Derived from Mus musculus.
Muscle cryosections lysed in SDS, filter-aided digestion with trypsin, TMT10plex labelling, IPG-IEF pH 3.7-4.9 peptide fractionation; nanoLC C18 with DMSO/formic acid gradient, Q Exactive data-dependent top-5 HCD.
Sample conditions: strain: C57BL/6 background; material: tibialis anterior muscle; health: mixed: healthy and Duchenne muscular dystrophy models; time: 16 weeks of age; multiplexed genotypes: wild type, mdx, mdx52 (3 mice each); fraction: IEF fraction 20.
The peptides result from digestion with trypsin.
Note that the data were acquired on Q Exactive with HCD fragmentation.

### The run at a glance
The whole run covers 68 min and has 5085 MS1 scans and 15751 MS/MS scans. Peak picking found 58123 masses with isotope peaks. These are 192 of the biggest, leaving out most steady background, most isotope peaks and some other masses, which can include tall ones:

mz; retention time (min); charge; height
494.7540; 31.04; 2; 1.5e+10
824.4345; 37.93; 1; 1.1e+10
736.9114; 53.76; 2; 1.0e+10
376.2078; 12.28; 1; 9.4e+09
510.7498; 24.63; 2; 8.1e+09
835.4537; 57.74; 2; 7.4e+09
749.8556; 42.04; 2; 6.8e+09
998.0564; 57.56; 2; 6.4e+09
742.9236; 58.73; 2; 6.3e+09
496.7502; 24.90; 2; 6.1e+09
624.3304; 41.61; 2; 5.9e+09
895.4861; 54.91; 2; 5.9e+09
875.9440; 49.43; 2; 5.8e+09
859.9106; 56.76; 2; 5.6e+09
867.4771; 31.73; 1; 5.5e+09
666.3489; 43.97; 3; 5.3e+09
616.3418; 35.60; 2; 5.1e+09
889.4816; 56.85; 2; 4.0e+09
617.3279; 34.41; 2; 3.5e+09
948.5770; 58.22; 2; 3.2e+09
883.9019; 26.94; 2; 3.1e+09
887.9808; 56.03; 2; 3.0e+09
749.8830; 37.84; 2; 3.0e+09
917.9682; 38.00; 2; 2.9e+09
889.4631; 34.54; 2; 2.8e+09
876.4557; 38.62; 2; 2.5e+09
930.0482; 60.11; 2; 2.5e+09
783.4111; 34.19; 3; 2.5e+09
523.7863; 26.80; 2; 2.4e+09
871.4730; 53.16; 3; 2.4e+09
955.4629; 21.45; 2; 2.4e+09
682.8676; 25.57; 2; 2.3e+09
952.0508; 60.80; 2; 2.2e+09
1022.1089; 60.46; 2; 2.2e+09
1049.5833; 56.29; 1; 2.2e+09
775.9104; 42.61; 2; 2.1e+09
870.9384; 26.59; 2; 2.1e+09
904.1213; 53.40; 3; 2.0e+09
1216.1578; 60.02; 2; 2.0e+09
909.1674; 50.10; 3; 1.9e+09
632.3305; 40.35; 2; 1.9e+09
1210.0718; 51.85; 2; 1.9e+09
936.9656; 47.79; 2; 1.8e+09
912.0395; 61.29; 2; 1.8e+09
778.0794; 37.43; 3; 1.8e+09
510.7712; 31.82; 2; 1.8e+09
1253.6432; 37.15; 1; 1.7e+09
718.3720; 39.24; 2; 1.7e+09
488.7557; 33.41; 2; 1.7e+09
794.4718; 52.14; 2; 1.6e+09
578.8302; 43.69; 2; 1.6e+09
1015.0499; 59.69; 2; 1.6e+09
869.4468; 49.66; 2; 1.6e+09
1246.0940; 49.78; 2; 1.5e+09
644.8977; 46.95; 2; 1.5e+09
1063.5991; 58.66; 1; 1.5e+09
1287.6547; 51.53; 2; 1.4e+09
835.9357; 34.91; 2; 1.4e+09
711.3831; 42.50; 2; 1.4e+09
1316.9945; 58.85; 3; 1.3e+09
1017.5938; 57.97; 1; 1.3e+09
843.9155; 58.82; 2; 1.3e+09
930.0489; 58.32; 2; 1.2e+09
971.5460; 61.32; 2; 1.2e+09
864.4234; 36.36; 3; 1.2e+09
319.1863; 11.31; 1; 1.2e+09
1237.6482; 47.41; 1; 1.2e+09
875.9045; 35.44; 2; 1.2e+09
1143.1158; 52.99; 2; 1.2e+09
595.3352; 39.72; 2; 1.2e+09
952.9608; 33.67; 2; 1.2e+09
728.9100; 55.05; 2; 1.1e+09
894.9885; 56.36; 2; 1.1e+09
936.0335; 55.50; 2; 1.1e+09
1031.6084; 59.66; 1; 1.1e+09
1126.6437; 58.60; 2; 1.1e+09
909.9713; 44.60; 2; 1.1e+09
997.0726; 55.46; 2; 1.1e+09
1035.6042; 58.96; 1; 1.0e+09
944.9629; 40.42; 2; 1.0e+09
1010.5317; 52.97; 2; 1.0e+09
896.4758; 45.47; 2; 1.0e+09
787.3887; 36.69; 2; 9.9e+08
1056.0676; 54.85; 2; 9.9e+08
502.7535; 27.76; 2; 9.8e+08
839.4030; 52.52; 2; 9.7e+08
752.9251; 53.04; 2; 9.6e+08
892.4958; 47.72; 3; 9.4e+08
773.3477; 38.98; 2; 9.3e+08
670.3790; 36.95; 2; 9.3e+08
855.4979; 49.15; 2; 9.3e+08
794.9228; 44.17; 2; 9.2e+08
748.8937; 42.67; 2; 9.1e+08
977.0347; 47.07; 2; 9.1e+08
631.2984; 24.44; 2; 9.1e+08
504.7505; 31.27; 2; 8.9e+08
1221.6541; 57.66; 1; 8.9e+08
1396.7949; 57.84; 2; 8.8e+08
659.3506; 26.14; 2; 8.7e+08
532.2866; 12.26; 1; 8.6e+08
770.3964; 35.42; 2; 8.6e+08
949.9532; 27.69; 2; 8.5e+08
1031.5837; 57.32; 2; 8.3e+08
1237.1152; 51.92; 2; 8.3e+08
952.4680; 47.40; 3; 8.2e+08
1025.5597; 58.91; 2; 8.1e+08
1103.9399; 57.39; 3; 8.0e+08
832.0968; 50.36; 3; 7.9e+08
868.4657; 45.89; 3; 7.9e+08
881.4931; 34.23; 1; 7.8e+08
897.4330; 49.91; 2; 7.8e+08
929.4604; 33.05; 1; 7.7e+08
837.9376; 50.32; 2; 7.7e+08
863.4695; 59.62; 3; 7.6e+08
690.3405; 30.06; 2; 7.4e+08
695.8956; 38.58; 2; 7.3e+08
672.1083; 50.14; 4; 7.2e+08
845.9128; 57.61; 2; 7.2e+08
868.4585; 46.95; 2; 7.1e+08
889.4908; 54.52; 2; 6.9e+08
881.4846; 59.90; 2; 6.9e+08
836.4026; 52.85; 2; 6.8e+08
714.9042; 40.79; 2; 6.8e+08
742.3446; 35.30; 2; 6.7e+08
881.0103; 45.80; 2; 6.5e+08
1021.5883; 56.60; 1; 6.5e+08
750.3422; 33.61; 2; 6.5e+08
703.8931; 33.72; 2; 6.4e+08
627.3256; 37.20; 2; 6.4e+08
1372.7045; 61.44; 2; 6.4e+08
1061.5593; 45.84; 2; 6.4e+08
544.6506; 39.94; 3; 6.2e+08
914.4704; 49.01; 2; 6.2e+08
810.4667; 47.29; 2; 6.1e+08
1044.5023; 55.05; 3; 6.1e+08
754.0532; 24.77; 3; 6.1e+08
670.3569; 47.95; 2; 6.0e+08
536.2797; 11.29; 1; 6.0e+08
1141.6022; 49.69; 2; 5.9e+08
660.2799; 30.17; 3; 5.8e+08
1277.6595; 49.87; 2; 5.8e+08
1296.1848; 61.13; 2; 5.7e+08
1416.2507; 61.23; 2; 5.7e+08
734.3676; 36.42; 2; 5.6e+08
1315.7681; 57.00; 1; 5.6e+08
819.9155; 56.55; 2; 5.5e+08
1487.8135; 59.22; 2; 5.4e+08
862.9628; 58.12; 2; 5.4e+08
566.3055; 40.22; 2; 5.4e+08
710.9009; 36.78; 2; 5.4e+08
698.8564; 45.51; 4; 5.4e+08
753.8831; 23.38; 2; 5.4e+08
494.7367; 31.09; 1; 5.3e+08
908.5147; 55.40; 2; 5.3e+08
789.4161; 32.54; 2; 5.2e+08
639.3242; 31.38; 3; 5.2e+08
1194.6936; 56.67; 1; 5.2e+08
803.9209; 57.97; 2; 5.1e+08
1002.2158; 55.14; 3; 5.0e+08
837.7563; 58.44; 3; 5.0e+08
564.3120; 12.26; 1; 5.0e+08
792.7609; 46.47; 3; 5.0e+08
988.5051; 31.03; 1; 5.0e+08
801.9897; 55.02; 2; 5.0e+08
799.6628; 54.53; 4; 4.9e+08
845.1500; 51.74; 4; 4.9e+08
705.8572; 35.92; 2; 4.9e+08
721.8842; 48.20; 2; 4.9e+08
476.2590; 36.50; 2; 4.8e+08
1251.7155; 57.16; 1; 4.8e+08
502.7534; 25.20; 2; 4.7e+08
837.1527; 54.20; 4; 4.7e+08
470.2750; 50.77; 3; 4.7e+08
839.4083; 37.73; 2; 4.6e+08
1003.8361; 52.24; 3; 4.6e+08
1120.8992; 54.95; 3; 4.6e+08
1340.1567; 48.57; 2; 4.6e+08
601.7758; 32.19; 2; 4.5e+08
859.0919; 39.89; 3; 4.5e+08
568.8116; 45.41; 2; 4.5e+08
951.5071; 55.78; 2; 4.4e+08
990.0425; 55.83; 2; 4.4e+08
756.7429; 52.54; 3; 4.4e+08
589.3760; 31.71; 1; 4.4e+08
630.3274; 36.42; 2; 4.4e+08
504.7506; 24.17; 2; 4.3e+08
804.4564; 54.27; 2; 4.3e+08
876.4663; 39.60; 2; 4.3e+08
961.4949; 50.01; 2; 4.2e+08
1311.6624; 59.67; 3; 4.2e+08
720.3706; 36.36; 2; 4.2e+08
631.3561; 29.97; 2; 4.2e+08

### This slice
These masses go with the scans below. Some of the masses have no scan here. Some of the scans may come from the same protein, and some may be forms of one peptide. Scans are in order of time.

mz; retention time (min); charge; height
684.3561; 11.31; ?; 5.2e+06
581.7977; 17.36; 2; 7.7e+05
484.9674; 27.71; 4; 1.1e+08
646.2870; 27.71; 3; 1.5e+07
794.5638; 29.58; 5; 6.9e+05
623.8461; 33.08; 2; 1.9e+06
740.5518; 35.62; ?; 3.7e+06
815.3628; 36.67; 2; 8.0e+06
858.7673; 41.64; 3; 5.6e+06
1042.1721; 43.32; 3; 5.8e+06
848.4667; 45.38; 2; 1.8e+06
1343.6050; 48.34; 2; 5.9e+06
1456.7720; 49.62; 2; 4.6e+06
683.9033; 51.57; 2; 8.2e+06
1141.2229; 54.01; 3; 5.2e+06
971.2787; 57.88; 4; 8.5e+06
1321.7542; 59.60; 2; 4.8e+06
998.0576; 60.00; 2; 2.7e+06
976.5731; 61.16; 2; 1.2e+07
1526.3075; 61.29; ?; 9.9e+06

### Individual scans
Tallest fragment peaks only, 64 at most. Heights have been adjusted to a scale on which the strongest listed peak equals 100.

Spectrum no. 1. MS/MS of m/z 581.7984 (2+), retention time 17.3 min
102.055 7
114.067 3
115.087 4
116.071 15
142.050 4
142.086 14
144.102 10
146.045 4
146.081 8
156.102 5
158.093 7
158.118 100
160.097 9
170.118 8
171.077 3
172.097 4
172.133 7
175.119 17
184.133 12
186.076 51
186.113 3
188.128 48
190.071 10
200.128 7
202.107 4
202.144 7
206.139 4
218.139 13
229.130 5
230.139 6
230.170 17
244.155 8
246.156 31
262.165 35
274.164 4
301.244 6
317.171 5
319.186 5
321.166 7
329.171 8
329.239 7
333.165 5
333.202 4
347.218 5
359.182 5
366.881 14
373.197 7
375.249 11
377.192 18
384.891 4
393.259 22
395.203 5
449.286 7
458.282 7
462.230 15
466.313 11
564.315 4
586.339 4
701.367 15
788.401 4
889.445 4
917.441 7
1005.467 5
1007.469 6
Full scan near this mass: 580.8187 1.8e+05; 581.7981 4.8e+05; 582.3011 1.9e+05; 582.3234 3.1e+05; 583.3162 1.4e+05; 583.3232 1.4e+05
Fragment ions: 102.055 [immonium E]; 158.093 [y1-17]; 175.119 [y1]; 229.130 [y2-17]; 230.170 [cleaved tag]; 246.156 [y2]; 301.244 [a1]; 329.239 [b1]; 458.282 [b2]; 462.230 [y4]; 586.339 [b3]; 701.367 [b4]; 788.401 [b5]; 889.445 [a6]; 917.441 [b6]
Ranked matches:
#1 [TMT6plex]-VEQDSEAR [0.99]
From: Serine beta-lactamase-like protein LACTB, mitochondrial (Lactb, Q9EP89)

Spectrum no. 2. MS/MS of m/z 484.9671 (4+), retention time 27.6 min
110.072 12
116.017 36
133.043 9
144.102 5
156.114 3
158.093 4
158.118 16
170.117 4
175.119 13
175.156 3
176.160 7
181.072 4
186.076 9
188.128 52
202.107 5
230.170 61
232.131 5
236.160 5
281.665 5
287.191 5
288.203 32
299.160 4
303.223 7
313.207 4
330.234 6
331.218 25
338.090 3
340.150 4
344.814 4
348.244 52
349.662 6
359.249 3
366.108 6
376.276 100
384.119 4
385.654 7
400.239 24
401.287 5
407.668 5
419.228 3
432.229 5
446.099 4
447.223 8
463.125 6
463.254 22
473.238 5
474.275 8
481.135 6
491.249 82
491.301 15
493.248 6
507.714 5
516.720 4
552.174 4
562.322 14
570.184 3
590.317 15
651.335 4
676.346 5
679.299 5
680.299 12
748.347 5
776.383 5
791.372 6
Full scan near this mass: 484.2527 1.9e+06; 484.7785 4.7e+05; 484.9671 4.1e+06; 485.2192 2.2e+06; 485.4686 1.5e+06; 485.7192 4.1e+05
Fragment ions: 133.043 [immonium C(cam)]; 230.170 [cleaved tag]; 303.223 [a1]; 331.218 [b1]; 359.249 [y1-17]; 376.276 [y1]; 463.254 [a2]; 473.238 [b2-18]; 474.275 [y2-17]; 491.249 [b2]; 491.301 [y2]; 562.322 [a3]; 590.317 [b3]; 651.335 [y3]; 748.347 [y4-17]; 776.383 [b5]
Ranked matches:
#1 [TMT6plex]-TC[Carbamidomethyl]VADESAANC[Carbamidomethyl]DK[TMT6plex], carrying a calcium ion in place of two protons (+37.947 Da) at an undetermined site [0.90]
From: Albumin (Alb, P07724)

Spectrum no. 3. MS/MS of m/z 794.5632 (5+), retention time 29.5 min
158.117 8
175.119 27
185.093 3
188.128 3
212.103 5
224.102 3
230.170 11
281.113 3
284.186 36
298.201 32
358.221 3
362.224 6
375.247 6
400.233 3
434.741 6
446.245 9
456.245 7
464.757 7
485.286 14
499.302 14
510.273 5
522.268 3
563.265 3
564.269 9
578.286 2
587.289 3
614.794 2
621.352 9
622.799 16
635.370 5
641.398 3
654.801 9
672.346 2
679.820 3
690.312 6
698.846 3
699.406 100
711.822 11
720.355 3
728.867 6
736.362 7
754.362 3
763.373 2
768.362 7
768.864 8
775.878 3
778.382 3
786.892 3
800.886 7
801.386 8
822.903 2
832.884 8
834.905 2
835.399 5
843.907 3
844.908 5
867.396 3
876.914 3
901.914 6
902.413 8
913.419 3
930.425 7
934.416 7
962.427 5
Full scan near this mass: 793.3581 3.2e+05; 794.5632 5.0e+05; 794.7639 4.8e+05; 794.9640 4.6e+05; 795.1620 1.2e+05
Fragment ions: 175.119 [y1]; 230.170 [cleaved tag]; 400.233 [y6^2]; 446.245 [b2]; 456.245 [y7-17^2]; 464.757 [y7^2]; 522.268 [y8^2]; 578.286 [y9-17^2]; 654.801 [b9^2]; 690.312 [b4]; 720.355 [y12-17^2]; 728.867 [y12^2]; 834.905 [y14-18^2]; 835.399 [y14-17^2]; 843.907 [y14^2]; 930.425 [b6-17]
Ranked matches:
#1 [TMT6plex]-TDEDRTVM[Oxidation]DGALESDGPN[Deamidated]MTENGLEDESRPQRR at M+2 [0.60]
#2 [TMT6plex]-TDEDRTVM[Oxidation]DGALESDGPNMTEN[Deamidated]GLEDESRPQRR at M+2 [0.15]
#3 [TMT6plex]-TDEDRTVM[Oxidation]DGALESDGPNMTENGLEDESRPQRR at M+3 [0.10]
Either deamidation, or the instrument picked a heavier isotope.
From: RNA-binding protein FXR2 (Fxr2, Q9WVR4)

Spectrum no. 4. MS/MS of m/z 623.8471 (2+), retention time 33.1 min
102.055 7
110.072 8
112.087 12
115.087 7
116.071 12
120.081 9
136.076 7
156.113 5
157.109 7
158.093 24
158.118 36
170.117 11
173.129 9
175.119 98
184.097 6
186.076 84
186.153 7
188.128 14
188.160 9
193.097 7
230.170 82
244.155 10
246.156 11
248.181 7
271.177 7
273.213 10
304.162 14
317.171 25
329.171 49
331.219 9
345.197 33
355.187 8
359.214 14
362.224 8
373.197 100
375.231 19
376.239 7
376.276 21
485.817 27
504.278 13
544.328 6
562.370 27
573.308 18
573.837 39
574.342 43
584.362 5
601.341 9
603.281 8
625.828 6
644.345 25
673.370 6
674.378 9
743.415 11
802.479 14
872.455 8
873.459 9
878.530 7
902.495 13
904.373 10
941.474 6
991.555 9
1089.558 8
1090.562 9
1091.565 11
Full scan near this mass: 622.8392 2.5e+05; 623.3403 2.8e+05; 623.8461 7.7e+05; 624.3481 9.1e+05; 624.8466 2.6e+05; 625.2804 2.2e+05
Fragment ions: 102.055 [immonium E]; 112.087 [immonium R-17]; 157.109 [y1-18]; 158.093 [y1-17]; 175.119 [y1]; 230.170 [cleaved tag]; 271.177 [y2-17]; 345.197 [b1]; 375.231 [y3]; 504.278 [y4]; 573.308 [b2]; 644.345 [b3]; 674.378 [y6]; 743.415 [b4]; 872.455 [b5]; 902.495 [y7]; 941.474 [b6-18]
Ranked matches:
#1 [TMT6plex]-DK[Succinyl]AVESLR [0.90]
From: Serine/threonine-protein phosphatase 2A 65 kDa regulatory subunit A alpha isoform (Ppp2r1a, Q76MZ3) (or a close relative)

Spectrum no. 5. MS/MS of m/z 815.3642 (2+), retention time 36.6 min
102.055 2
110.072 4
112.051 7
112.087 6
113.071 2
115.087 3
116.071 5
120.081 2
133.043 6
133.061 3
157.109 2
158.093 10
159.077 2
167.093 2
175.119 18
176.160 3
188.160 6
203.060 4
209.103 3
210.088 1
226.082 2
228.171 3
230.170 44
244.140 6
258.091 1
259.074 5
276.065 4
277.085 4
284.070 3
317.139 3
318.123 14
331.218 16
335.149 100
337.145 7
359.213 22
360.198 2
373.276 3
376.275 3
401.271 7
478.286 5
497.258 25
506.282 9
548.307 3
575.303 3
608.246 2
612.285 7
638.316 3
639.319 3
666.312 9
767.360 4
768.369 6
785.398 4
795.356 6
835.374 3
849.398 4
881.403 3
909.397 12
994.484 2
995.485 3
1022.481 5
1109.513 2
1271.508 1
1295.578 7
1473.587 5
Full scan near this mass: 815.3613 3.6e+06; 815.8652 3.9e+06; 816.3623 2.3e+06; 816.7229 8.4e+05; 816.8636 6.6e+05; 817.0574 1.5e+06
Fragment ions: 102.055 [immonium E]; 112.087 [immonium R-17]; 120.081 [immonium F]; 133.043 [immonium C(cam)]; 157.109 [y1-18]; 158.093 [y1-17]; 159.077 [int(SA)]; 175.119 [y1]; 230.170 [cleaved tag]; 276.065 [int(DC[Carbamidomethyl])]; 317.139 [y2-18]; 318.123 [y2-17]; 331.218 [a1]; 335.149 [y2]; 359.213 [b1]; 478.286 [a2]; 506.282 [b2]; 608.246 [y5]; 638.316 [a3]; 666.312 [b3]; 767.360 [a4]; 795.356 [b4]; 835.374 [y7]; 881.403 [a5]; 909.397 [b5]; 994.484 [a6]; 995.485 [a6 iso1]; 1022.481 [b6]; 1109.513 [b7]; 1271.508 [y10]; 1295.578 [b9]
Ranked matches:
#1 [TMT6plex]-EFC[Carbamidomethyl]ENLSADC[Carbamidomethyl]R [0.99]
From: Serine/threonine-protein phosphatase 2A 65 kDa regulatory subunit A alpha isoform (Ppp2r1a, Q76MZ3)

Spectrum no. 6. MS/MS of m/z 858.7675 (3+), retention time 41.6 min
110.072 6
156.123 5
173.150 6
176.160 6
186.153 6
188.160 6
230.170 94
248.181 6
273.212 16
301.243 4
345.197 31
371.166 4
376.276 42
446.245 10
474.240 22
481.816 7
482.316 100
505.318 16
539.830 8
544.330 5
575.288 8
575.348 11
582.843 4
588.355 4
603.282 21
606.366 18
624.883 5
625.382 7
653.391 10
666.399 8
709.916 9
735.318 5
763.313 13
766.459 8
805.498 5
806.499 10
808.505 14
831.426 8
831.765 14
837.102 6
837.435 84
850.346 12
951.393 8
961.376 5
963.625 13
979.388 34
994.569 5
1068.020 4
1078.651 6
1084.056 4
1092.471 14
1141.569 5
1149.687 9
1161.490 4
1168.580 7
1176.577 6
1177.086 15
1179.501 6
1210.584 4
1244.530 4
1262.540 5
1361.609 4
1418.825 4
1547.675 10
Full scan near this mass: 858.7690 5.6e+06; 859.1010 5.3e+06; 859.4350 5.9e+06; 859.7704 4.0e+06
Fragment ions: 230.170 [cleaved tag]; 345.197 [b1]; 376.276 [y1]; 446.245 [a2]; 474.240 [b2]; 482.316 [y4^2]; 505.318 [y2]; 539.830 [y5^2]; 544.330 [int(ADK[TMT6plex])]; 575.288 [a3]; 575.348 [y6^2]; 588.355 [y3-18]; 603.282 [b3]; 606.366 [y3]; 624.883 [y7^2]; 625.382 [y7^2 iso1]; 735.318 [a4]; 763.313 [b4]; 837.435 [precursor-64^3]; 850.346 [b5]; 951.393 [a6]; 961.376 [b6-18]; 963.625 [y4]; 979.388 [b6]; 1078.651 [y5]; 1092.471 [b7]; 1149.687 [y6]; 1161.490 [b8-18]; 1179.501 [b8]; 1262.540 [b9-64]; 1361.609 [b10-64]; 1418.825 [y9-64]; 1547.675 [b12-64]
Ranked matches:
#1 [TMT6plex]-DEEC[Carbamidomethyl]SELSM[Oxidation]VADK[TMT6plex]TEK[TMT6plex] [0.99]
From: Major urinary protein 11 (Mup11, P04938) (or a close relative)

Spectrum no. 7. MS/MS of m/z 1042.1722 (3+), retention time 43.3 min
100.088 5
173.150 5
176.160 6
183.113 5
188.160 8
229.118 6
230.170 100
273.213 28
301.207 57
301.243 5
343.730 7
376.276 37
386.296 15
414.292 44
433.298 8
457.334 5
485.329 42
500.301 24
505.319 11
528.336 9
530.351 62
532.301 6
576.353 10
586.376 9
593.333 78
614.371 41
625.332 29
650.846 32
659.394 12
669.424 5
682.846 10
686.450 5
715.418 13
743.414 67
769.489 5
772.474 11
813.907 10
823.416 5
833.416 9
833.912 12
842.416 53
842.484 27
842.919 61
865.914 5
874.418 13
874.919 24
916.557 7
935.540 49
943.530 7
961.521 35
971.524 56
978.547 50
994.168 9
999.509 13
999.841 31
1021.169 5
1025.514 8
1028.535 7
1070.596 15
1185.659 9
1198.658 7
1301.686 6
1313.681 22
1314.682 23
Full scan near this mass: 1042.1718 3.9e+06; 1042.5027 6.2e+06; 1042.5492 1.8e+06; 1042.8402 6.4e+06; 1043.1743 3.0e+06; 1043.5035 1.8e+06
Fragment ions: 230.170 [cleaved tag]; 273.213 [a1]; 301.207 [b1]; 343.730 [y4^2]; 376.276 [y1]; 386.296 [a2]; 414.292 [b2]; 433.298 [y2]; 457.334 [a3]; 485.329 [b3]; 530.351 [y3]; 586.376 [a4]; 614.371 [b4]; 669.424 [y4-17]; 686.450 [y4]; 715.418 [a5]; 743.414 [b5]; 769.489 [y5-64]; 842.484 [b6]; 916.557 [y6-64]; 943.530 [a7]; 971.524 [b7]; 1070.596 [b8]; 1198.658 [b9]; 1313.681 [b10]; 1314.682 [b10 iso1]
Ranked matches:
#1 [TMT6plex]-ALAEEVEVQDGPNDDGEM[Oxidation]FM[Oxidation]RPGK[TMT6plex] [0.99]
From: Cytochrome c1, heme protein, mitochondrial (Cyc1, Q9D0M3)

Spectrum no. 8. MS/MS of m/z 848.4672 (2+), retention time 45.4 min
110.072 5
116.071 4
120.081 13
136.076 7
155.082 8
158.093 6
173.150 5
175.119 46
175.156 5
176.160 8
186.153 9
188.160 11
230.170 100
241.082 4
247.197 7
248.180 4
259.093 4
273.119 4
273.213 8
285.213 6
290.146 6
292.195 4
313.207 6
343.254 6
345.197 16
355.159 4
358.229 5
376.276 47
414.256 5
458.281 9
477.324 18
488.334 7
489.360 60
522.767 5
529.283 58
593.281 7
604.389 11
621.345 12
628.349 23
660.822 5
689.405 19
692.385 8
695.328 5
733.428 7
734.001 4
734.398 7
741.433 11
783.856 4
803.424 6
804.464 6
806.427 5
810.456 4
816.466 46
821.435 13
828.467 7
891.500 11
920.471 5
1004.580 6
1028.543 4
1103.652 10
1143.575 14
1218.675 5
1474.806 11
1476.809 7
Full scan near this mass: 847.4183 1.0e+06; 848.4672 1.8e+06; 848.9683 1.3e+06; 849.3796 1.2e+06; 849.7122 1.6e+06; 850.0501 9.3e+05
Fragment ions: 230.170 [cleaved tag]; 376.276 [y1]; 414.256 [b2-64]; 489.360 [y2]; 529.283 [b3-64]; 593.281 [b3]; 604.389 [y3]; 628.349 [b4-64]; 733.428 [y4]; 741.433 [b5-64]; 804.464 [y5]; 816.466 [precursor-64^2]; 828.467 [b6-64]; 891.500 [y6]; 1004.580 [y7]; 1028.543 [b8-64]; 1103.652 [y8]; 1143.575 [b9-64]; 1218.675 [y9]
Ranked matches:
#1 [TMT6plex]-M[Oxidation]TDVLSAEDIK[TMT6plex] [0.99]
From: Parvalbumin alpha (Pvalb, P32848)

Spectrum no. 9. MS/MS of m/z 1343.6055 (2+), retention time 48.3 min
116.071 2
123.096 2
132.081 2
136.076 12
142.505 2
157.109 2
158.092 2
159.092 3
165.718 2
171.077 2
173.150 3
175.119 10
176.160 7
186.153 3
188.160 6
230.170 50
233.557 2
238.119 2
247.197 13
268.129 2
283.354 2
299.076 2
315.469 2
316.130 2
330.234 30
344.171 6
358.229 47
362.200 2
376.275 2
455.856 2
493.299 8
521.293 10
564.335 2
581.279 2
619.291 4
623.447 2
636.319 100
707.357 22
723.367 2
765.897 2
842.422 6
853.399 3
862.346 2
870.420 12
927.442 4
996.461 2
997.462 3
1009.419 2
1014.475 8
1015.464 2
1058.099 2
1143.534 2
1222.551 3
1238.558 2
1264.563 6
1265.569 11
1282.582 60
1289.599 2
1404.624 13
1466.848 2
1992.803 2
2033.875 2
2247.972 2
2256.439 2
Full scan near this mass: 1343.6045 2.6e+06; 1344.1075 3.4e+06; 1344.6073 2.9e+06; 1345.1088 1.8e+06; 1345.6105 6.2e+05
Fragment ions: 136.076 [immonium Y]; 157.109 [y1-18]; 158.092 [y1-17]; 159.092 [immonium W]; 175.119 [y1]; 230.170 [cleaved tag]; 330.234 [a1]; 344.171 [y2-17]; 358.229 [b1]; 493.299 [a2]; 521.293 [b2]; 581.279 [y4]; 619.291 [b3-17]; 636.319 [b3]; 707.357 [b4]; 842.422 [a5]; 853.399 [y7]; 870.420 [b5]; 927.442 [b6]; 996.461 [b7-18]; 1014.475 [b7]; 1264.563 [y12-18]; 1282.582 [y12]; 1289.599 [b10]; 1404.624 [b11]; 2033.875 [y20-17]
Ranked matches:
#1 [TMT6plex]-QYDAYGSAGFDPGTSSSGQGYWR [0.99]
From: DnaJ homolog subfamily A member 3, mitochondrial (Dnaja3, Q99M87)

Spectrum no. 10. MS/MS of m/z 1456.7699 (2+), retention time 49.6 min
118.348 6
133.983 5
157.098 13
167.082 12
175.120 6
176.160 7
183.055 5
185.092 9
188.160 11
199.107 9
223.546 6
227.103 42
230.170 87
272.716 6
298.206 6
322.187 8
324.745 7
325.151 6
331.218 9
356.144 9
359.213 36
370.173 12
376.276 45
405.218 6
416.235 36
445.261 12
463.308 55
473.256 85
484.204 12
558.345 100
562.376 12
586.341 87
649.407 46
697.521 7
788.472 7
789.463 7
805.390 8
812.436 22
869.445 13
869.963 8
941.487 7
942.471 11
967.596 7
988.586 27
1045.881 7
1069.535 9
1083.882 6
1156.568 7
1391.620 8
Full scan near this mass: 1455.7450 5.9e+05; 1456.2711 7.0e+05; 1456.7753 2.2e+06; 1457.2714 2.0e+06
Fragment ions: 157.098 [int(PS-28)]; 167.082 [int(PS-18)]; 185.092 [int(PS)]; 199.107 [int(TP)]; 227.103 [int(PE)]; 230.170 [cleaved tag]; 331.218 [a1]; 356.144 [int(PEE)]; 359.213 [b1]; 370.173 [int(PSAN)]; 376.276 [y1]; 416.235 [b2]; 445.261 [a3]; 463.308 [y2]; 473.256 [b3]; 484.204 [int(PEEQ)]; 558.345 [a4]; 562.376 [y3]; 586.341 [b4]; 649.407 [y4]; 812.436 [b6]; 941.487 [b7]; 988.586 [y7]; 1069.535 [b8]; 1156.568 [b9]
Ranked matches:
#1 [TMT6plex]-EGGLPEEQSLTPSPSANPEISVSK[TMT6plex] at M+1 [0.98]
From: LIM and calponin homology domains-containing protein 1 (Limch1, Q3UH68)

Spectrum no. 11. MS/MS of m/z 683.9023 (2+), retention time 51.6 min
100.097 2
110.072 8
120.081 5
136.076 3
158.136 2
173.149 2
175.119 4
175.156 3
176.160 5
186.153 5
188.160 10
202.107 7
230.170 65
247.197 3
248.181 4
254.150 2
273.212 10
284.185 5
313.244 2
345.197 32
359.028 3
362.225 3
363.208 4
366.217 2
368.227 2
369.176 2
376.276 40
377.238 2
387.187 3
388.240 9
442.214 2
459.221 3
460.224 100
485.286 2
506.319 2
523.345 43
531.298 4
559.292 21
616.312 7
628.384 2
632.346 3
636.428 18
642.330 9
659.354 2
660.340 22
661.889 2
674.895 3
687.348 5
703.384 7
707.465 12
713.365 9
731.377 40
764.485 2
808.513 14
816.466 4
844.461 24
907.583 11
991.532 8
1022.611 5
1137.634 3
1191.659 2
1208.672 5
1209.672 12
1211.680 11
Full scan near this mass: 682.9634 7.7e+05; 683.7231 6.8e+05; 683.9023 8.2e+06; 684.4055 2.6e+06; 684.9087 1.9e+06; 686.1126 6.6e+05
Fragment ions: 120.081 [immonium F]; 230.170 [cleaved tag]; 345.197 [b1]; 376.276 [y1]; 387.187 [int(DVTA)]; 442.214 [b2-18]; 460.224 [b2]; 506.319 [y2-17]; 523.345 [y2]; 531.298 [a3]; 559.292 [b3]; 632.346 [a4]; 636.428 [y3]; 642.330 [b4-18]; 660.340 [b4]; 674.895 [precursor-18^2]; 703.384 [a5]; 707.465 [y4]; 713.365 [b5-18]; 731.377 [b5]; 808.513 [y5]; 816.466 [a6]; 844.461 [b6]; 907.583 [y6]; 991.532 [b7]; 1022.611 [y7]
Ranked matches:
#1 [TMT6plex]-DDVTAIFK[TMT6plex] [0.99]
From: Hamartin (Tsc1, Q9EP53)

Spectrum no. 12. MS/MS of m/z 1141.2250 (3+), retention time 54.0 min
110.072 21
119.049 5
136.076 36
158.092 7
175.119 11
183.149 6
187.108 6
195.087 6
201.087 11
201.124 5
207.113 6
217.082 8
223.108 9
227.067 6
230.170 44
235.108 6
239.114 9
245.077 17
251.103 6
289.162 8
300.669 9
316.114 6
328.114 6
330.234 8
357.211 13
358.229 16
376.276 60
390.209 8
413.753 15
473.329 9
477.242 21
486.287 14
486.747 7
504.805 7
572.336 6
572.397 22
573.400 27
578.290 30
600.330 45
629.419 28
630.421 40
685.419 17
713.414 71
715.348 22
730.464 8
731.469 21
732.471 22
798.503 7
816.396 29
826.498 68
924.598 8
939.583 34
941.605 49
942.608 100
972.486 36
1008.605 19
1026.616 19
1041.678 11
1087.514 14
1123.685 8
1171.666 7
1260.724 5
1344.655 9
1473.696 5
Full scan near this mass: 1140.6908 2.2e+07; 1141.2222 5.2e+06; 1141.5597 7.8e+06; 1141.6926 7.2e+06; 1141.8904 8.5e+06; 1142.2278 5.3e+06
Fragment ions: 110.072 [immonium H]; 136.076 [immonium Y]; 158.092 [y1-17]; 175.119 [y1]; 201.087 [int(AE)]; 201.124 [int(LS)]; 207.113 [int(YA-28)]; 217.082 [int(TD)]; 223.108 [int(SY-28)]; 227.067 [int(ED-18)]; 230.170 [cleaved tag]; 235.108 [int(YA)]; 239.114 [int(TH)]; 245.077 [int(ED)]; 251.103 [int(SY)]; 289.162 [y3]; 316.114 [int(AED)]; 330.234 [a1]; 358.229 [b1]; 390.209 [y4]; 477.242 [y5]; 486.287 [b2]; 486.747 [y10^2]; 572.336 [a3]; 578.290 [y6]; 600.330 [b3]; 685.419 [a4]; 713.414 [b4]; 715.348 [y7]; 798.503 [a5]; 816.396 [y8]; 826.498 [b5]; 939.583 [b6]; 972.486 [y10]; 1008.605 [b7-18]; 1026.616 [b7]; 1087.514 [y11]; 1171.666 [b8-18]; 1260.724 [b9]; 1344.655 [y14]; 1473.696 [y15]
Ranked matches:
#1 [TMT6plex]-QQNLILSYAEDETDVEGTVN[Deamidated]GVTHTSTGGR [0.99]
From: DnaJ homolog subfamily A member 3, mitochondrial (Dnaja3, Q99M87)

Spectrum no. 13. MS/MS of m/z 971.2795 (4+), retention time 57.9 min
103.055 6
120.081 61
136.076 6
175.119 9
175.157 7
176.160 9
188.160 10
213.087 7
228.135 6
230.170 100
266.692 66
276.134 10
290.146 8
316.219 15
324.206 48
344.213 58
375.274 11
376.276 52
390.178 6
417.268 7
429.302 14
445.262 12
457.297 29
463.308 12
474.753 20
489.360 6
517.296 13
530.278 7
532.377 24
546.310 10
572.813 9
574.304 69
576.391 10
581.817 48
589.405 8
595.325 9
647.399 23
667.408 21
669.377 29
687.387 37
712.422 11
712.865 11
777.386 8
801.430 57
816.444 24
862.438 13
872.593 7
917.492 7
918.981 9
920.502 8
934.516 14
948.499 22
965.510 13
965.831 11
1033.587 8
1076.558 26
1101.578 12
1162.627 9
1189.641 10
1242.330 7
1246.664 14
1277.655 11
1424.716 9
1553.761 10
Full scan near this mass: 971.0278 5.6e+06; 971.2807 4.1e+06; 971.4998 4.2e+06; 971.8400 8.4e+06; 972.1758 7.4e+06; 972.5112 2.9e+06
Fragment ions: 120.081 [immonium F]; 230.170 [cleaved tag]; 316.219 [a1]; 344.213 [b1]; 376.276 [y1]; 429.302 [a2]; 457.297 [b2]; 463.308 [y2]; 576.391 [y3]; 667.408 [y8^2]; 669.377 [b4]; 687.387 [int(K[TMT6plex]EEA)]; 712.422 [y13^3]; 816.444 [b5]; 1101.578 [b8]
Ranked matches:
#1 [TMT6plex]-NLPDFLGDLASEEDSIEK[TMT6plex]DK[TMT6plex]EEAAISK[TMT6plex] at M+2 [0.90]
From: Hamartin (Tsc1, Q9EP53)

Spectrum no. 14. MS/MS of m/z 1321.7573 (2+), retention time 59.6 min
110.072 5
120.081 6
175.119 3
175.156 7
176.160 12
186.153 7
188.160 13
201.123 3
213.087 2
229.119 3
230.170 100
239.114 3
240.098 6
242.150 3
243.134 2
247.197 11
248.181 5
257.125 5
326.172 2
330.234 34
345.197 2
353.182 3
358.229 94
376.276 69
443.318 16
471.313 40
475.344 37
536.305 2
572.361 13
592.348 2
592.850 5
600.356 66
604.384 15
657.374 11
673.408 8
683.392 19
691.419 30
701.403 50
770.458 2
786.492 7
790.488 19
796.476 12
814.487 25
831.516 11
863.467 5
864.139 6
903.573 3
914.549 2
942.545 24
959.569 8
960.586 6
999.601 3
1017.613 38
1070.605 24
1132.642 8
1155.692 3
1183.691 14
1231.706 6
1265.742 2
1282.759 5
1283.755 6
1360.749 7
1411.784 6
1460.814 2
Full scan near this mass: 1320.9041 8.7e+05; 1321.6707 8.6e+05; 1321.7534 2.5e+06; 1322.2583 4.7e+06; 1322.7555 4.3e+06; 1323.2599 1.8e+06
Fragment ions: 201.123 [int(VE-28)]; 229.119 [int(VE)]; 230.170 [cleaved tag]; 242.150 [int(LQ)]; 243.134 [int(IE)]; 257.125 [int(QQ)]; 330.234 [a1]; 358.229 [b1]; 376.276 [y1]; 443.318 [a2]; 471.313 [b2]; 475.344 [y2]; 572.361 [a3]; 600.356 [b3]; 604.384 [y3]; 673.408 [y4-18]; 683.392 [b4-18]; 691.419 [y4]; 701.403 [b4]; 786.492 [a5]; 790.488 [y5]; 796.476 [b5-18]; 814.487 [b5]; 903.573 [y6]; 914.549 [a6]; 942.545 [b6]; 960.586 [y7]; 999.601 [y8-18]; 1017.613 [y8]; 1070.605 [b7]; 1132.642 [y9]; 1155.692 [a8]; 1183.691 [b8]; 1231.706 [y10]; 1265.742 [b9-17]; 1282.759 [b9]; 1283.755 [b9 iso1]; 1360.749 [y11]
Ranked matches:
#1 [TMT6plex]-QIETLQQLVEVDGGIVSEVK[TMT6plex] [0.99]
From: Angiopoietin-related protein 2 (Angptl2, Q9R045)

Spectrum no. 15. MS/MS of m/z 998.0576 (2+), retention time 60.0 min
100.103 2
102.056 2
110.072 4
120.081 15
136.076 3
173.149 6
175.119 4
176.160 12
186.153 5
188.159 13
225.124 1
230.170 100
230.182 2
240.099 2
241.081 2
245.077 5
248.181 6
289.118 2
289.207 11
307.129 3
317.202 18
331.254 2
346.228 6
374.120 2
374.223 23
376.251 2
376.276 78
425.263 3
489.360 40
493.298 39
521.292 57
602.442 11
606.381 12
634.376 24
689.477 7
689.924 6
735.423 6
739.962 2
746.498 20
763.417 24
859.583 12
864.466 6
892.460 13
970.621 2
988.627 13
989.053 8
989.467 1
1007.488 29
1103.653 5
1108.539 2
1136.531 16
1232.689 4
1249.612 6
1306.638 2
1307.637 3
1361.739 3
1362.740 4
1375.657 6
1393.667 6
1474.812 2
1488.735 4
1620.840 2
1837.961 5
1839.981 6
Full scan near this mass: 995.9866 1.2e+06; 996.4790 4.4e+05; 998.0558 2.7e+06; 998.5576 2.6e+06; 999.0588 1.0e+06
Fragment ions: 102.056 [immonium E]; 120.081 [immonium F]; 230.170 [cleaved tag]; 245.077 [int(ED)]; 289.207 [a1]; 317.202 [b1]; 346.228 [a2]; 374.120 [int(EED)]; 374.223 [b2]; 376.276 [y1]; 489.360 [y2]; 493.298 [a3]; 521.292 [b3]; 602.442 [y3]; 606.381 [a4]; 634.376 [b4]; 689.477 [y4]; 735.423 [a5]; 746.498 [y5]; 763.417 [b5]; 859.583 [y6]; 864.466 [a6]; 892.460 [b6]; 970.621 [y7-18]; 988.627 [y7]; 989.053 [precursor-18^2]; 1007.488 [b7]; 1103.653 [y8]; 1108.539 [a8]; 1136.531 [b8]; 1232.689 [y9]; 1249.612 [b9]; 1306.638 [b10]; 1361.739 [y10]; 1362.740 [y10 iso1]; 1375.657 [b11-18]; 1393.667 [b11]; 1474.812 [y11]; 1488.735 [b12-18]
Ranked matches:
#1 [TMT6plex]-SGFIEEDELGSILK[TMT6plex] [0.99]
From: Parvalbumin alpha (Pvalb, P32848)

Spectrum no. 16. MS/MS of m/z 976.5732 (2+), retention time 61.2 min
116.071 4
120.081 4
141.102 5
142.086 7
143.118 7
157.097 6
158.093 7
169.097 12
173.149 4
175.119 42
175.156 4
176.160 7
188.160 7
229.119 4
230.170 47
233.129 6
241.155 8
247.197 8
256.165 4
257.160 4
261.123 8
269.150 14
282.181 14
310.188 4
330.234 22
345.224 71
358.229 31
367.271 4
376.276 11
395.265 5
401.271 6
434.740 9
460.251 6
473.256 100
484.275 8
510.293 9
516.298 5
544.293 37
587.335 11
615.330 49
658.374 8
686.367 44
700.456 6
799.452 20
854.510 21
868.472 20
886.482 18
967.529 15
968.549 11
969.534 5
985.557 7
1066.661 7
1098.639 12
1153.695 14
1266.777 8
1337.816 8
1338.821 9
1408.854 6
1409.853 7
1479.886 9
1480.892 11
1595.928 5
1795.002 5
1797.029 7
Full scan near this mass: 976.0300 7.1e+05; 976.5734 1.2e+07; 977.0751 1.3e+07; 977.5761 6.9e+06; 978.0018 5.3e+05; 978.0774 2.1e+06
Fragment ions: 141.102 [int(PA-28)]; 158.093 [y1-17]; 169.097 [int(PA)]; 175.119 [y1]; 229.119 [int(LD)]; 230.170 [cleaved tag]; 256.165 [int(AAL)]; 257.160 [y2-17]; 282.181 [int(LPA)]; 330.234 [a1]; 345.224 [y3]; 358.229 [b1]; 395.265 [int(LPAL)]; 460.251 [y4]; 473.256 [b2]; 510.293 [int(PALLD)]; 516.298 [a3]; 544.293 [b3]; 587.335 [a4]; 615.330 [b4]; 658.374 [a5]; 686.367 [b5]; 799.452 [b6]; 854.510 [y8]; 868.472 [b7-18]; 886.482 [b7]; 985.557 [b8]; 1066.661 [y10]; 1098.639 [b9]; 1153.695 [y11]; 1266.777 [y12]; 1337.816 [y13]; 1338.821 [y13 iso1]; 1408.854 [y14]; 1409.853 [y14 iso1]; 1479.886 [y15]; 1480.892 [y15 iso1]
Ranked matches:
#1 [TMT6plex]-QDAAALSVLPALLDAVR [0.99]
From: Cardiotrophin-1 (Ctf1, Q60753)

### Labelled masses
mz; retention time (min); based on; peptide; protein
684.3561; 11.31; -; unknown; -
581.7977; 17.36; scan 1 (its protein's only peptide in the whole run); [TMT6plex]-VEQDSEAR; Lactb (rests on one peptide)
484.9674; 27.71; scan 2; [TMT6plex]-TC[Carbamidomethyl]VADESAANC[Carbamidomethyl]DK[TMT6plex] with a calcium ion in place of two protons (+37.947 Da) (unlocalised); Alb
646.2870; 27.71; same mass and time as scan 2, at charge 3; [TMT6plex]-TC[Carbamidomethyl]VADESAANC[Carbamidomethyl]DK[TMT6plex] and a calcium ion in place of two protons (+37.947 Da), position not fixed by the fragments; Alb
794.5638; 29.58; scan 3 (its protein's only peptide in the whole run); [TMT6plex]-TDEDRTVM[Oxidation]DGALESDGPN[Deamidated]MTENGLEDESRPQRR at M+2 (uncertain); Fxr2 (rests on one peptide)
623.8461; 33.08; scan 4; [TMT6plex]-DK[Succinyl]AVESLR; Ppp2r1a (or a close relative)
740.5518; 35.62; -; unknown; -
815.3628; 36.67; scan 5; [TMT6plex]-EFC[Carbamidomethyl]ENLSADC[Carbamidomethyl]R; Ppp2r1a
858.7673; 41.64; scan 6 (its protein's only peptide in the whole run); [TMT6plex]-DEEC[Carbamidomethyl]SELSM[Oxidation]VADK[TMT6plex]TEK[TMT6plex]; Mup11 (or a close relative) (rests on one peptide)
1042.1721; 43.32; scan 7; [TMT6plex]-ALAEEVEVQDGPNDDGEM[Oxidation]FM[Oxidation]RPGK[TMT6plex]; Cyc1
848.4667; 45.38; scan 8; [TMT6plex]-M[Oxidation]TDVLSAEDIK[TMT6plex]; Pvalb
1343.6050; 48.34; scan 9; [TMT6plex]-QYDAYGSAGFDPGTSSSGQGYWR; Dnaja3
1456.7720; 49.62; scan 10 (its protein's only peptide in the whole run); [TMT6plex]-EGGLPEEQSLTPSPSANPEISVSK[TMT6plex] at M+1; Limch1 (rests on one peptide)
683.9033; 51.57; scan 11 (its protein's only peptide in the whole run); [TMT6plex]-DDVTAIFK[TMT6plex]; Tsc1 (rests on one peptide)
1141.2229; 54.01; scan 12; [TMT6plex]-QQNLILSYAEDETDVEGTVN[Deamidated]GVTHTSTGGR; Dnaja3
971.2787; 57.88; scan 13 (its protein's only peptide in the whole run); [TMT6plex]-NLPDFLGDLASEEDSIEK[TMT6plex]DK[TMT6plex]EEAAISK[TMT6plex] at M+2; Tsc1 (rests on one peptide)
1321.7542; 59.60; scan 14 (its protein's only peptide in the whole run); [TMT6plex]-QIETLQQLVEVDGGIVSEVK[TMT6plex]; Angptl2 (rests on one peptide)
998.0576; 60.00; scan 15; [TMT6plex]-SGFIEEDELGSILK[TMT6plex]; Pvalb
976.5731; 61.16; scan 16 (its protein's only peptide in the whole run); [TMT6plex]-QDAAALSVLPALLDAVR; Ctf1 (rests on one peptide)
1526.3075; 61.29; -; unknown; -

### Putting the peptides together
- Scans 4 and 5: 2 peptides of Serine/threonine-protein phosphatase 2A 65 kDa regulatory subunit A alpha isoform (Ppp2r1a, Q76MZ3). These scans cover residues 106-113 and 308-318 of its 589 residues. 1 of the peptides could also come from a close relative.
- Scans 8 and 15: 2 peptides of Parvalbumin alpha (Pvalb, P32848). These scans cover residues 3-13 and 56-69 of its 110 residues.
- Scans 9 and 12: 2 peptides of DnaJ homolog subfamily A member 3, mitochondrial (Dnaja3, Q99M87). These scans cover residues 153-175 and 420-449 of its 480 residues.
- Scans 11 and 13: 2 peptides of Hamartin (Tsc1, Q9EP53). These scans cover residues 23-30 and 455-481 of its 1161 residues.